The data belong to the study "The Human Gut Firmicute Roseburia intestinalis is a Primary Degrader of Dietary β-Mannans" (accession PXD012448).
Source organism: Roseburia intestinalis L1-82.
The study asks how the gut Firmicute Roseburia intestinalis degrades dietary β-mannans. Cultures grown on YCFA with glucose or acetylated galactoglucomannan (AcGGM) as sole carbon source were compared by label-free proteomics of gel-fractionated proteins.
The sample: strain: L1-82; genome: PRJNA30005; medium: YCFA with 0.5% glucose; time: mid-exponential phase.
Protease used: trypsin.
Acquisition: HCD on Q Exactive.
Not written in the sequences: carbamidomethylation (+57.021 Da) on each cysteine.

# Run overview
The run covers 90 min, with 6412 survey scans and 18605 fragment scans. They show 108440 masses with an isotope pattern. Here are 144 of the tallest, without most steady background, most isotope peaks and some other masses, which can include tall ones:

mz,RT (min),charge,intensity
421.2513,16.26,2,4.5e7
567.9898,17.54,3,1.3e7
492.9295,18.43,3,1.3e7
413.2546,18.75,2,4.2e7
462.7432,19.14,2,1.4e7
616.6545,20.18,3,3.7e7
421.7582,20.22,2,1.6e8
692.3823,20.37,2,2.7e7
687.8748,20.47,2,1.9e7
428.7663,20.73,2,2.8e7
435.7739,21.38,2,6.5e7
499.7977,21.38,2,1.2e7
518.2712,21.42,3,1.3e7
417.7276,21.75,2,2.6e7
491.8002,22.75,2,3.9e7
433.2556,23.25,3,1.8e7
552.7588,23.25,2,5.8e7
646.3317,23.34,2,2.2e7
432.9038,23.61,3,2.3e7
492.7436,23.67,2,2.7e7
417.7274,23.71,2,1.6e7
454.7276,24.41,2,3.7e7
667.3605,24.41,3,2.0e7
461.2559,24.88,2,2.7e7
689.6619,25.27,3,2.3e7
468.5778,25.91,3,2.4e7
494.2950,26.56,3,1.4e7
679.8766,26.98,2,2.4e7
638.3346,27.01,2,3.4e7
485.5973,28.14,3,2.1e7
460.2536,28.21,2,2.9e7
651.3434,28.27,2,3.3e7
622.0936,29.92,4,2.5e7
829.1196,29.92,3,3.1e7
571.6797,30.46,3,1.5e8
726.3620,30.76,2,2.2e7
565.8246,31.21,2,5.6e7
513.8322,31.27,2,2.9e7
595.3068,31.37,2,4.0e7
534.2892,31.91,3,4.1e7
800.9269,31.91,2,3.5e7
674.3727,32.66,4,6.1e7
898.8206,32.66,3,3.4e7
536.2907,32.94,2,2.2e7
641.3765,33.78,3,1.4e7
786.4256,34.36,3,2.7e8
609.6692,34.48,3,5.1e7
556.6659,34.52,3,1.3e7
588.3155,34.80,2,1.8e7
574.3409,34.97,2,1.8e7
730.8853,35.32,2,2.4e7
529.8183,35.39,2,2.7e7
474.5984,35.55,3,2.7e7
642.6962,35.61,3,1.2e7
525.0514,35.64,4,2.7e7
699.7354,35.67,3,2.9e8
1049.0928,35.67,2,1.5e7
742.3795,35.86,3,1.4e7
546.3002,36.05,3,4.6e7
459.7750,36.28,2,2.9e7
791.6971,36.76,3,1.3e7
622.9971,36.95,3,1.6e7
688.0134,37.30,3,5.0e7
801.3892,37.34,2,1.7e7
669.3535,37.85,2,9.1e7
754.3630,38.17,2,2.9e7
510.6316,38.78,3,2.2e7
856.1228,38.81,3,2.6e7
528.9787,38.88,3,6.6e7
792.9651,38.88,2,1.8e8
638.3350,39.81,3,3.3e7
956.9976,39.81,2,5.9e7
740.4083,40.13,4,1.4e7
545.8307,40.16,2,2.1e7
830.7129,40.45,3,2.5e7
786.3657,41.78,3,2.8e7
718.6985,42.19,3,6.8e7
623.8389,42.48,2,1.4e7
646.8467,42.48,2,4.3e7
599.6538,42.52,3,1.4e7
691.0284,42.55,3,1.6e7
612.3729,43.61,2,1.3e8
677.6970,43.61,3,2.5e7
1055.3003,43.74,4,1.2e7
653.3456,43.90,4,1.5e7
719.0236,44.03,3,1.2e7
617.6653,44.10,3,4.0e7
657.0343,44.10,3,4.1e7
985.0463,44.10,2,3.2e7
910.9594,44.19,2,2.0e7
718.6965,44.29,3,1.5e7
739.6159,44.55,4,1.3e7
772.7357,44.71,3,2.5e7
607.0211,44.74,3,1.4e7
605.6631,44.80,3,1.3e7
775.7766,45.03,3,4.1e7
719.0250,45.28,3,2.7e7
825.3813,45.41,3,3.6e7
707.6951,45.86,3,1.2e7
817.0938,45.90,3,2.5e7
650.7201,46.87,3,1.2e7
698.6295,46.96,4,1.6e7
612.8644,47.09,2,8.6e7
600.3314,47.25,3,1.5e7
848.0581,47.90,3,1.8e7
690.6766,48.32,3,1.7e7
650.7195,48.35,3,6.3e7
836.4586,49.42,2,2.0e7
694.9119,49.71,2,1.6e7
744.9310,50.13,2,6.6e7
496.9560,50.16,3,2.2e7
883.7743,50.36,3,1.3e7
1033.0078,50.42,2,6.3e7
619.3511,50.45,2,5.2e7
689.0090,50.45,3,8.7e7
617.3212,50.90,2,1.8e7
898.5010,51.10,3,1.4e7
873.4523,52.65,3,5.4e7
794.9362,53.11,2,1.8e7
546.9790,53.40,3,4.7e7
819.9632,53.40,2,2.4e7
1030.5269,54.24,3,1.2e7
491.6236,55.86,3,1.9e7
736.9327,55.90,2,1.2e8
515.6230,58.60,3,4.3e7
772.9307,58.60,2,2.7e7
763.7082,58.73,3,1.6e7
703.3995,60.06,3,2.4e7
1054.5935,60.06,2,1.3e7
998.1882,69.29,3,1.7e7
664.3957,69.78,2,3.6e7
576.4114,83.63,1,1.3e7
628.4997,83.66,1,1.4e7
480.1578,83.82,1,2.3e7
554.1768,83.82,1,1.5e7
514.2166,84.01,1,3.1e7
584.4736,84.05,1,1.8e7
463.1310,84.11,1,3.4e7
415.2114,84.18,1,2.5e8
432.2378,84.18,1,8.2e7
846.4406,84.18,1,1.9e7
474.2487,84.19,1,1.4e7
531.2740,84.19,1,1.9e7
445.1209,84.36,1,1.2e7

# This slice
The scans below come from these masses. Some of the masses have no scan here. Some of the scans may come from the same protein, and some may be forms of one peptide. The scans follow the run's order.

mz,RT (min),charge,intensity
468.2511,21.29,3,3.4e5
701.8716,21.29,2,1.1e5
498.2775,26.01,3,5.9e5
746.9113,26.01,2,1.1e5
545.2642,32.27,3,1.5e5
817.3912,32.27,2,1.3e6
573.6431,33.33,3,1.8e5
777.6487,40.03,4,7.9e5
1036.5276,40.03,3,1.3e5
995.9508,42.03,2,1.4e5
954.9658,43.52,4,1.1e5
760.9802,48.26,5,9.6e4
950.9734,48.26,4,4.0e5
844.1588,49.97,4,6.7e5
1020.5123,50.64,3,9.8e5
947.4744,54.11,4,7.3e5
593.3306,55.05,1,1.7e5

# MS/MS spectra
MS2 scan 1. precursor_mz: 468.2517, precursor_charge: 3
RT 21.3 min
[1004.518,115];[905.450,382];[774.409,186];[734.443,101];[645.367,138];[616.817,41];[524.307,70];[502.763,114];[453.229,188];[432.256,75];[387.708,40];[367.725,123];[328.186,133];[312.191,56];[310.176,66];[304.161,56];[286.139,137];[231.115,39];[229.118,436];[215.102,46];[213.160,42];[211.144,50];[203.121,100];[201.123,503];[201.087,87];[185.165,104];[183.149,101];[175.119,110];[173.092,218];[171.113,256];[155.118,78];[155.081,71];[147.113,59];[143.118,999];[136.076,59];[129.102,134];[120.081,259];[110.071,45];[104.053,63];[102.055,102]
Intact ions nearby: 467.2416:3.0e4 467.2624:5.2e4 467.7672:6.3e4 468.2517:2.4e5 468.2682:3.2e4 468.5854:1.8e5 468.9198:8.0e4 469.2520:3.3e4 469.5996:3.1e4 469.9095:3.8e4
Sequence: AVDLVMENVKER
How sure: 0.99
Source protein: Trigger factor (tig, C7GE02)
Annotated peaks: 143.118 is a2 | 201.123 is int DL-CO | 229.118 is int DL | 905.450 is y7 | 171.113 is b2 | 453.229 is y7 2+ | 774.409 is y6 | 645.367 is y5 | 286.139 is b3 | 328.186 is int VDL | 1004.518 is y8 | 502.763 is y8 2+ | 175.119 is y1 | 185.165 is int LV-CO | 102.055 is Imm-E | 203.121 is int VM-CO | 432.256 is y3 | 104.053 is Imm-M | 304.161 is y2 | 215.102 is int VD | 213.160 is int LV | 616.817 is y10 2+ | 387.708 is y6 2+ | 231.115 is int VM

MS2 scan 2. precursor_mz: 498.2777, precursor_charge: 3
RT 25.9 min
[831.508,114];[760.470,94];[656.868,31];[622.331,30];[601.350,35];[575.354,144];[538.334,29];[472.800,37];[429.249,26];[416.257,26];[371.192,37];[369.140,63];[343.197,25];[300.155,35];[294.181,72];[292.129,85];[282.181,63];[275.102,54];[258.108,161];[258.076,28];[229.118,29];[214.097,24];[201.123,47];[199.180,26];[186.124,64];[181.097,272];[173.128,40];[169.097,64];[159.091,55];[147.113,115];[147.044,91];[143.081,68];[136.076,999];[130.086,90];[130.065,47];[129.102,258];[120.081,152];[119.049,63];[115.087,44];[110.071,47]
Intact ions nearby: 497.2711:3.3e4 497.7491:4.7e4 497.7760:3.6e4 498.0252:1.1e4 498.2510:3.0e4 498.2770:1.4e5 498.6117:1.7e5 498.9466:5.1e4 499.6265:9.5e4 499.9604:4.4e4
Sequence: YQAADLAGKPALFK
How sure: 0.99
Source protein: Trigger factor (tig, C7GE02)
Annotated peaks: 136.076 is Imm-Y | 129.102 is y1-H2O | 258.108 is int AAD | 120.081 is Imm-F | 575.354 is y5 | 147.113 is y1 | 831.508 is y8 | 760.470 is y7 | 130.086 is y1-NH3 | 292.129 is b2 | 294.181 is y2 | 143.081 is int AA | 186.124 is int GK | 169.097 is int PA | 282.181 is int PAL | 275.102 is b2-NH3 | 201.123 is int DL-CO | 115.087 is int AA-CO | 472.800 is y9 2+ | 371.192 is int AADL | 300.155 is int ADL | 601.350 is y12 2+ | 656.868 is y13-NH3 2+ | 229.118 is int DL | 416.257 is y8 2+ | 429.249 is int PALF

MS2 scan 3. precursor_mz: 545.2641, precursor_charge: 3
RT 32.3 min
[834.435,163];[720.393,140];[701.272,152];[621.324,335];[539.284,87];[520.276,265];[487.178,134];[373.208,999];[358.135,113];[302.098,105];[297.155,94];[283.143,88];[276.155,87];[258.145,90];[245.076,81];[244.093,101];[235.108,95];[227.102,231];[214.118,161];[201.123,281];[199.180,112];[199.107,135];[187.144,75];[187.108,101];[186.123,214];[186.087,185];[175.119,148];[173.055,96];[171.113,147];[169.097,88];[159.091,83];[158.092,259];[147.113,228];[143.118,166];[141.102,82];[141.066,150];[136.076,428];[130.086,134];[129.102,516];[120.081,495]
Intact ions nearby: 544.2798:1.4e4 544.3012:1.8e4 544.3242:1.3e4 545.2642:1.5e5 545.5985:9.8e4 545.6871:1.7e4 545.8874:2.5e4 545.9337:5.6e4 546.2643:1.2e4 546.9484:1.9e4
Sequence: NAGDEVDVNVTFPEK
How sure: 0.99
Source protein: Trigger factor (tig, C7GE02)
Annotated peaks: 373.208 is y3 | 129.102 is y1-H2O | 120.081 is Imm-F | 621.324 is y5 | 201.123 is int VT | 520.276 is y4 | 158.092 is a2 | 227.102 is int PE | 147.113 is y1 | 186.123 is int VN-CO | 186.087 is b2 | 834.435 is y7 | 214.118 is int VN | 701.272 is b7 | 720.393 is y6 | 199.107 is int PE-CO | 130.086 is y1-NH3 | 487.178 is b5 | 358.135 is b4 | 302.098 is int GDE | 187.108 is y3 2+ | 244.093 is int AGD | 173.055 is int GD | 258.145 is y2-H2O | 276.155 is y2 | 245.076 is int DE

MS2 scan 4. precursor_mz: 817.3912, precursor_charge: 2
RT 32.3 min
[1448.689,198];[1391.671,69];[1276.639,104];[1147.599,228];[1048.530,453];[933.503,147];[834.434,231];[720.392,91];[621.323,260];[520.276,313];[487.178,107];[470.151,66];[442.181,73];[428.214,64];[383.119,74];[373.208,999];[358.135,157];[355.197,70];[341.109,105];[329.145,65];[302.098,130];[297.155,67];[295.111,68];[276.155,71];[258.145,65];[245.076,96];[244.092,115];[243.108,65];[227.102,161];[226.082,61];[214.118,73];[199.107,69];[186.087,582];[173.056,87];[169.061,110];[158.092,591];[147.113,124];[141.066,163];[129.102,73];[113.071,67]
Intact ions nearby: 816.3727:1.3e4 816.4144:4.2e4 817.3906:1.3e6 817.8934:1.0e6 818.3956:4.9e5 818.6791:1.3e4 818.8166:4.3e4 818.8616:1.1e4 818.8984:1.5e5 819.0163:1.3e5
Same neutral mass as scan 3, at another charge and at about the same time. Shared peaks include that scan's b5, y1, y2, y3, y4, y5, y6 and y7.
Sequence: NAGDEVDVNVTFPEK
How sure: 0.99
Source protein: Trigger factor (tig, C7GE02)
Annotated peaks: 373.208 is y3 | 158.092 is a2 | 186.087 is b2 | 1048.530 is y9 | 520.276 is y4 | 621.323 is y5 | 834.434 is y7 | 1147.599 is y10 | 1448.689 is y13 | 227.102 is int PE | 358.135 is b4 | 933.503 is y8 | 302.098 is int GDE | 147.113 is y1 | 244.092 is int AGD | 169.061 is b2-NH3 | 487.178 is b5 | 341.109 is b4-NH3 | 1276.639 is y11 | 245.076 is int DE | 720.392 is y6 | 173.056 is int GD | 129.102 is y1-H2O | 214.118 is int VN | 276.155 is y2 | 355.197 is y3-H2O | 1391.671 is y12 | 199.107 is int PE-CO | 470.151 is b5-NH3 | 243.108 is b3 | 258.145 is y2-H2O | 329.145 is int DVN | 428.214 is int VDVN | 226.082 is b3-NH3

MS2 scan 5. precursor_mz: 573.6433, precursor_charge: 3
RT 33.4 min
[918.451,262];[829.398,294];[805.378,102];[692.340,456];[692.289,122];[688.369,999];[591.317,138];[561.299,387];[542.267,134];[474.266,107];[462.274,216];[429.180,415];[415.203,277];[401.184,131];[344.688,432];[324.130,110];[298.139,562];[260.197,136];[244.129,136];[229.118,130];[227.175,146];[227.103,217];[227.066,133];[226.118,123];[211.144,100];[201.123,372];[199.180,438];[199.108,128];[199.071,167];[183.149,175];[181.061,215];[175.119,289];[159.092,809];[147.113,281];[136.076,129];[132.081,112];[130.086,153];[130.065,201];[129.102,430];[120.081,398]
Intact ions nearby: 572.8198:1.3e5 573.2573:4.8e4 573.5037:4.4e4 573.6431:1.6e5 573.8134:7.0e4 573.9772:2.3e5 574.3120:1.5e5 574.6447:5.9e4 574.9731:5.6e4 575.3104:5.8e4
Sequence: IIDKSTMEIPEAMIK
How sure: 0.99
Source protein: Trigger factor (tig, C7GE02)
Annotated peaks: 688.369 is y6 | 298.139 is int PEA | 199.180 is a2 | 344.688 is y6 2+ | 129.102 is y1-H2O | 429.180 is int PEAM | 147.113 is y1 | 918.451 is b8 | 462.274 is y4 | 130.086 is y1-NH3 | 227.175 is b2 | 591.317 is y5 | 260.197 is y2 | 542.267 is int PEAMI
Probably co-isolated: EDAGEHFTWNSWHMSGIER (4+, m/z 573.00): 175.119 is y1 | 474.266 is y4 | 561.299 is y5 | 692.340 is y6 | 829.398 is y7

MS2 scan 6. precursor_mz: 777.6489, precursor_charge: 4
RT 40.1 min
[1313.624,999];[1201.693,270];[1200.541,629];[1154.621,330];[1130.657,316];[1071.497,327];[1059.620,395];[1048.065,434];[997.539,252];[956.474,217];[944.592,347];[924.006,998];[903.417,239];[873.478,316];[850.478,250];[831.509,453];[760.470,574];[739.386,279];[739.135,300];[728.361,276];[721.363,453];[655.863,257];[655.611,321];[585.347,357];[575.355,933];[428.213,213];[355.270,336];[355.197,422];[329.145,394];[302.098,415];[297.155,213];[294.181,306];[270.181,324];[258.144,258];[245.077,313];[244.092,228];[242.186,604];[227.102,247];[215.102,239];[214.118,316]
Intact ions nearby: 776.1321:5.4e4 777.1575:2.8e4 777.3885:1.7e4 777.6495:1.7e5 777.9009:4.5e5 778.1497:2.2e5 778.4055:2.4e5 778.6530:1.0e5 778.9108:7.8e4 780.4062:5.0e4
Compared with scan 2, the neutral mass is about 1614.76 Da heavier. Recurring here: that scan's y2, y5, y7 and y8.
Sequence: NAGDEVDVNVTFPEKYQAADLAGKPALFK
How sure: 0.90
Source protein: Trigger factor (tig, C7GE02)
Annotated peaks: 924.006 is y17 2+ | 575.355 is y5 | 760.470 is y7 | 831.509 is y8 | 1048.065 is y19 2+ | 355.197 is int PEK | 302.098 is int GDE | 1059.620 is y10 | 329.145 is int DVN | 944.592 is y9 | 1154.621 is y21 2+ | 1130.657 is y11 | 294.181 is y2 | 1201.693 is y12 | 997.539 is y18 2+ | 244.092 is int AGD | 428.213 is int VDVN

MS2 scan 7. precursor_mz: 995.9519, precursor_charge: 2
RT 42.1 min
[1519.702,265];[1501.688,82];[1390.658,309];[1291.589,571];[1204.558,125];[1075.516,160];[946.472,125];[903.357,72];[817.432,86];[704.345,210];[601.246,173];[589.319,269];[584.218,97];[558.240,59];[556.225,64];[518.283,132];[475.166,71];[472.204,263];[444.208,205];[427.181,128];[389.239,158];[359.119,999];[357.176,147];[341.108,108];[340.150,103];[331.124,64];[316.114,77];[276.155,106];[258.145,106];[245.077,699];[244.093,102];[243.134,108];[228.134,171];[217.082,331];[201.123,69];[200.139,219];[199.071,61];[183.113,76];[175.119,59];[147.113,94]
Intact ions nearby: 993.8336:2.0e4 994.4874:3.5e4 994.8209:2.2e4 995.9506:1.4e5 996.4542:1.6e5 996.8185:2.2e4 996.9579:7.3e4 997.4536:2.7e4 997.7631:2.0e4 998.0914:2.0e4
Sequence: DENIEVSEEEIDAEIEK
How sure: 0.99
Source protein: Trigger factor (tig, C7GE02)
Annotated peaks: 359.119 is b3 | 245.077 is b2 | 1291.589 is y11 | 217.082 is a2 | 1390.658 is y12 | 589.319 is y5 | 1519.702 is y13 | 472.204 is b4 | 200.139 is int NI-CO | 704.345 is y6 | 444.208 is a4 | 601.246 is b5 | 228.134 is int NI | 1075.516 is y9 | 389.239 is y3 | 357.176 is int ENI | 518.283 is y4 | 1204.558 is y10 | 946.472 is y8 | 243.134 is int IE | 341.108 is b3-H2O | 258.145 is y2-H2O | 276.155 is y2 | 244.093 is int EN | 584.218 is b5-NH3 | 147.113 is y1 | 817.432 is y7 | 1501.688 is y13-H2O | 316.114 is int DAE | 475.166 is int SEEE | 331.124 is a3

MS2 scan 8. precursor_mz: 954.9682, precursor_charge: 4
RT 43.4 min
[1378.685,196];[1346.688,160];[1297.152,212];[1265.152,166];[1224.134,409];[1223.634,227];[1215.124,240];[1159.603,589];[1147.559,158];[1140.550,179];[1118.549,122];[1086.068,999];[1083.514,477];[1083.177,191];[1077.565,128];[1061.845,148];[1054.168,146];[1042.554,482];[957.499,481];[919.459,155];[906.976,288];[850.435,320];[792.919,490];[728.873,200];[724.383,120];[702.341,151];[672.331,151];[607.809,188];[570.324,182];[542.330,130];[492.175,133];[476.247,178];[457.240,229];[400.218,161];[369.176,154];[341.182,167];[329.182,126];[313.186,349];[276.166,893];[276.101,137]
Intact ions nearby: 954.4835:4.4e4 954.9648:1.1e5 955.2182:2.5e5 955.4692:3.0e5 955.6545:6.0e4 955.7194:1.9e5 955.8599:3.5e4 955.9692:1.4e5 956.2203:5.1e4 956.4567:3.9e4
Sequence: LAQSGLSM[+15.9949]EQYM[+15.9949]QFSGLTLDKLEEQVRPEAETR
How sure: 0.98
Source protein: Trigger factor (tig, C7GE02)
Annotated peaks: 1086.068 is y19 2+ | 276.166 is y2 | 1159.603 is y20 2+ | 792.919 is y13 2+ | 1042.554 is y18 2+ | 1083.514 is y27 3+ isotope | 1224.134 is y21 2+ isotope | 313.186 is b3 | 850.435 is y14 2+ | 906.976 is y15 2+ | 1215.124 is y21-NH3 2+ | 457.240 is b5 | 1223.634 is y21 2+ | 1297.152 is y22 2+ | 728.873 is y12 2+ | 1378.685 is y23 2+ | 1083.177 is y27 3+ | 607.809 is y10 2+ | 570.324 is b6 | 476.247 is y4 | 1265.152 is y22-CH4SO 2+ | 400.218 is b4 | 1346.688 is y23-CH4SO 2+ | 919.459 is y23 3+ | 702.341 is y6 | 672.331 is y11 2+ | 1054.168 is y26 3+ | 276.101 is int M[+15.9949]Q | 492.175 is int SM[+15.9949]EQ | 542.330 is a6 | 724.383 is y19 3+

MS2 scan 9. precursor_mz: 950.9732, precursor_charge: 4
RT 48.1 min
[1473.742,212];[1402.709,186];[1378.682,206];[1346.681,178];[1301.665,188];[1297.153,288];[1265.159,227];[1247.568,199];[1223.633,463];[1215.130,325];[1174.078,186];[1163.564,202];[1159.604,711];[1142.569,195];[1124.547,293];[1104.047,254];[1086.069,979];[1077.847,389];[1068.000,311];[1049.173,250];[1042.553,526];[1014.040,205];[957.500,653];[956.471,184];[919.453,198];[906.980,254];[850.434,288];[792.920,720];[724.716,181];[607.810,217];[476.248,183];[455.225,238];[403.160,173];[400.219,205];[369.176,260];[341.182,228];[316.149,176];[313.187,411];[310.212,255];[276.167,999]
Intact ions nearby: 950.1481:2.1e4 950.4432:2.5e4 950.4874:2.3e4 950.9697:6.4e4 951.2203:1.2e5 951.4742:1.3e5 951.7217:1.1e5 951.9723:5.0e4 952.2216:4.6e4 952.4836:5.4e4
Compared with scan 8, the neutral mass is about 15.98 Da lighter. Shared peaks include scan 8's y15 2+, y18 2+, y19 2+, y20 2+, y21 2+, y22 2+, y23 2+ and y23 3+. Moved by the same mass, divided by the ion's charge: that scan's y27 3+ to 1077.847.
Sequence: LAQSGLSMEQYM[+15.9949]QFSGLTLDKLEEQVRPEAETR
How sure: 0.95
Source protein: Trigger factor (tig, C7GE02)
Annotated peaks: 276.167 is y2 | 1086.069 is y19 2+ | 792.920 is y13 2+ | 1159.604 is y20 2+ | 1042.553 is y18 2+ | 1223.633 is y21 2+ | 313.187 is b3 | 1077.847 is y27 3+ | 1215.130 is y21-NH3 2+ | 850.434 is y14 2+ | 1297.153 is y22 2+ | 906.980 is y15 2+ | 1265.159 is y22-CH4SO 2+ | 607.810 is y10 2+ | 1378.682 is y23 2+ | 400.219 is b4 | 1014.040 is y17 2+ | 1163.564 is y30 3+ | 919.453 is y23 3+ | 476.248 is y4 | 1346.681 is y23-CH4SO 2+

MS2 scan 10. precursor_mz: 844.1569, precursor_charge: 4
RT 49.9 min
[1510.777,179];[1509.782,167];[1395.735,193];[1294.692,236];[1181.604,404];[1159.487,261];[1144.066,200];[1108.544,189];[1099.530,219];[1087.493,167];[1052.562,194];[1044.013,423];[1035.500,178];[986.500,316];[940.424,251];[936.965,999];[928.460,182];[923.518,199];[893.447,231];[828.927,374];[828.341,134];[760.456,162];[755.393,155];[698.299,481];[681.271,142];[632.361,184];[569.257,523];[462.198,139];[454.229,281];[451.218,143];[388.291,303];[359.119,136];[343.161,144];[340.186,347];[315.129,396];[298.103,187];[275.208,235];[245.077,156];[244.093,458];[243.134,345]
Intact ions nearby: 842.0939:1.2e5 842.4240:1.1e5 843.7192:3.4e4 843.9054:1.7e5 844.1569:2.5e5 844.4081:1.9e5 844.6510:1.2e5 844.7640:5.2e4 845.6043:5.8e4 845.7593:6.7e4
Sequence: ELPELNDEFAQDVSEFNTLEEYKEDLKK selected as M+1
How sure: 0.80
Next best: ELPELNDEFAQ[+0.9840]DVSEFNTLEEYKEDLKK (confidence 0.15)
A deamidated peptide is hard to tell from a heavier isotope of the unmodified one.
Source protein: Trigger factor (tig, C7GE02)
Annotated peaks (first sequence): 936.965 is y15 2+ | 569.257 is int PELND | 698.299 is int PELNDE | 244.093 is int QD | 1044.013 is y17 2+ | 1181.604 is y9 | 315.129 is int AQD | 828.927 is y13 2+ | 340.186 is b3 | 243.134 is b2 | 986.500 is y16 2+ | 388.291 is y3 | 454.229 is int PELN | 940.424 is b8 | 1294.692 is y10 | 275.208 is y2 | 893.447 is y14 2+ | 1099.530 is y18-NH3 2+ | 923.518 is y7 | 1052.562 is y8 | 1395.735 is y11 | 632.361 is y5 | 1510.777 is y12 isotope | 1035.500 is y17-NH3 2+ | 1087.493 is b9 | 1509.782 is y12 | 760.456 is y6 | 245.077 is int DE | 755.393 is y12 2+ | 343.161 is int LND | 451.218 is b4-H2O | 462.198 is int FAQD | 359.119 is int NDE

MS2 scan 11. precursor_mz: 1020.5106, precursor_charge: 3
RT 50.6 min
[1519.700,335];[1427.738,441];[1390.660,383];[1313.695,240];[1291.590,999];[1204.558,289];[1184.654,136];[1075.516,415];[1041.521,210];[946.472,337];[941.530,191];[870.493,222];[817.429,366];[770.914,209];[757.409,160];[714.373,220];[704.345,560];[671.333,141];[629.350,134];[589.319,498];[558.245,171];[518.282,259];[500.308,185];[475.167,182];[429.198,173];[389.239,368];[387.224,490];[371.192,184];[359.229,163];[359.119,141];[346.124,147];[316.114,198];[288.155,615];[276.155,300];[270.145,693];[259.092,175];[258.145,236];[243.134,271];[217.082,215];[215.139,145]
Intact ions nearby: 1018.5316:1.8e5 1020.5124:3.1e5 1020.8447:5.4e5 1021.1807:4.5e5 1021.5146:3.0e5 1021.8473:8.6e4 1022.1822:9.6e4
Compared with scan 7, the neutral mass is about 1068.62 Da heavier. The peaks in common include that scan's y6, y7, y8, y9, y10, y11, y12 and y13. Moved by the same mass: that scan's b2 to 1313.695 (b12 here), b3 to 1427.738 (b13 here).
Sequence: SSLVLEQIAKDENIEVSEEEIDAEIEK
How sure: 0.99
Source protein: Trigger factor (tig, C7GE02)
Annotated peaks: 1291.590 is y11 | 270.145 is b3-H2O | 288.155 is b3 | 704.345 is y6 | 589.319 is y5 | 387.224 is b4 | 1427.738 is b13 | 1075.516 is y9 | 1390.660 is y12 | 389.239 is y3 | 817.429 is y7 | 946.472 is y8 | 1519.700 is y13 | 276.155 is y2 | 1204.558 is y10 | 243.134 is int LE | 518.282 is y4 | 1313.695 is b12 | 258.145 is y2-H2O | 870.493 is b8 | 714.373 is b13 2+ | 217.082 is int SE | 770.914 is b14 2+ | 316.114 is int DAE | 941.530 is b9 | 500.308 is b5 | 371.192 is int LEQ | 475.167 is int SEEE | 259.092 is int EE | 429.198 is int EIDA | 359.229 is a4 | 757.409 is b7 | 346.124 is int SEE | 215.139 is int LE-CO | 359.119 is int DEN | 1184.654 is b11 | 629.350 is b6

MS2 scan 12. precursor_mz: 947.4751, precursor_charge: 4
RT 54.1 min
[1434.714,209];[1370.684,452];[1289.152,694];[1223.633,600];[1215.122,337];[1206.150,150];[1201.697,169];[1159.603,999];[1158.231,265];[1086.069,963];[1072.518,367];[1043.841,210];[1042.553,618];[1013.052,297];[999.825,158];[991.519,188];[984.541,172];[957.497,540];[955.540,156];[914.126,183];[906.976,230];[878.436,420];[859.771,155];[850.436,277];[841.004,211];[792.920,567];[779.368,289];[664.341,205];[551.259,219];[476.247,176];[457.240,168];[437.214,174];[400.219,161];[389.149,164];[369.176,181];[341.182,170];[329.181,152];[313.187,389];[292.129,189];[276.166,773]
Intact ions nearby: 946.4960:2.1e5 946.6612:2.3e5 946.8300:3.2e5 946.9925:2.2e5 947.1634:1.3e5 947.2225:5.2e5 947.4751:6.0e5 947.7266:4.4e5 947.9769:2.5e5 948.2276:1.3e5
Sequence: LAQSGLSMEQYMQFSGLTLDKLEEQVRPEAETR selected as M+2
How sure: 0.98
Source protein: Trigger factor (tig, C7GE02)
Annotated peaks: 1159.603 is y20 2+ | 1086.069 is y19 2+ | 276.166 is y2 | 1289.152 is y22 2+ | 1042.553 is y18 2+ | 1223.633 is y21 2+ | 792.920 is y13 2+ | 1370.684 is y23 2+ | 313.187 is b3 | 1072.518 is y27 3+ | 1215.122 is y21-NH3 2+ | 850.436 is y14 2+ | 1158.231 is y30 3+ | 906.976 is y15 2+ | 1434.714 is y24 2+ | 292.129 is int QY | 914.126 is y23 3+ | 476.247 is y4 | 457.240 is b5 | 389.149 is int MEQ | 400.219 is b4 | 999.825 is y25 3+ | 859.771 is y22 3+

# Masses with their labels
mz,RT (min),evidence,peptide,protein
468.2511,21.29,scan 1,AVDLVMENVKER,tig
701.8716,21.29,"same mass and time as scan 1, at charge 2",AVDLVMENVKER,tig
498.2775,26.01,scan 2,YQAADLAGKPALFK,tig
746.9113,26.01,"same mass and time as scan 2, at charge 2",YQAADLAGKPALFK,tig
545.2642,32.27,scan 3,NAGDEVDVNVTFPEK,tig
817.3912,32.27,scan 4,NAGDEVDVNVTFPEK,tig
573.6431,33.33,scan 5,IIDKSTMEIPEAMIK,tig
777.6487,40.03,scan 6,NAGDEVDVNVTFPEKYQAADLAGKPALFK,tig
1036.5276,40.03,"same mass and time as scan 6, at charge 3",NAGDEVDVNVTFPEKYQAADLAGKPALFK,tig
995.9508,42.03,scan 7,DENIEVSEEEIDAEIEK,tig
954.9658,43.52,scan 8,LAQSGLSM[+15.9949]EQYM[+15.9949]QFSGLTLDKLEEQVRPEAETR,tig
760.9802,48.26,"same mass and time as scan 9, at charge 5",LAQSGLSMEQYM[+15.9949]QFSGLTLDKLEEQVRPEAETR,tig
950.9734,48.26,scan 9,LAQSGLSMEQYM[+15.9949]QFSGLTLDKLEEQVRPEAETR,tig
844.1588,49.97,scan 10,ELPELNDEFAQDVSEFNTLEEYKEDLKK selected as M+1 (uncertain),tig
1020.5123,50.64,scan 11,SSLVLEQIAKDENIEVSEEEIDAEIEK,tig
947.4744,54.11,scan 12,LAQSGLSMEQYMQFSGLTLDKLEEQVRPEAETR selected as M+2,tig
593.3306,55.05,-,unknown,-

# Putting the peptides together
- Scans 1, 2, 3, 4, 5, 6, 7, 8, 9, 10, 11 and 12: 9 peptides of Trigger factor (tig, C7GE02). These scans cover residues 208-236, 246-273, 295-309, 323-355, 358-384 and 417-428 of its 447 residues.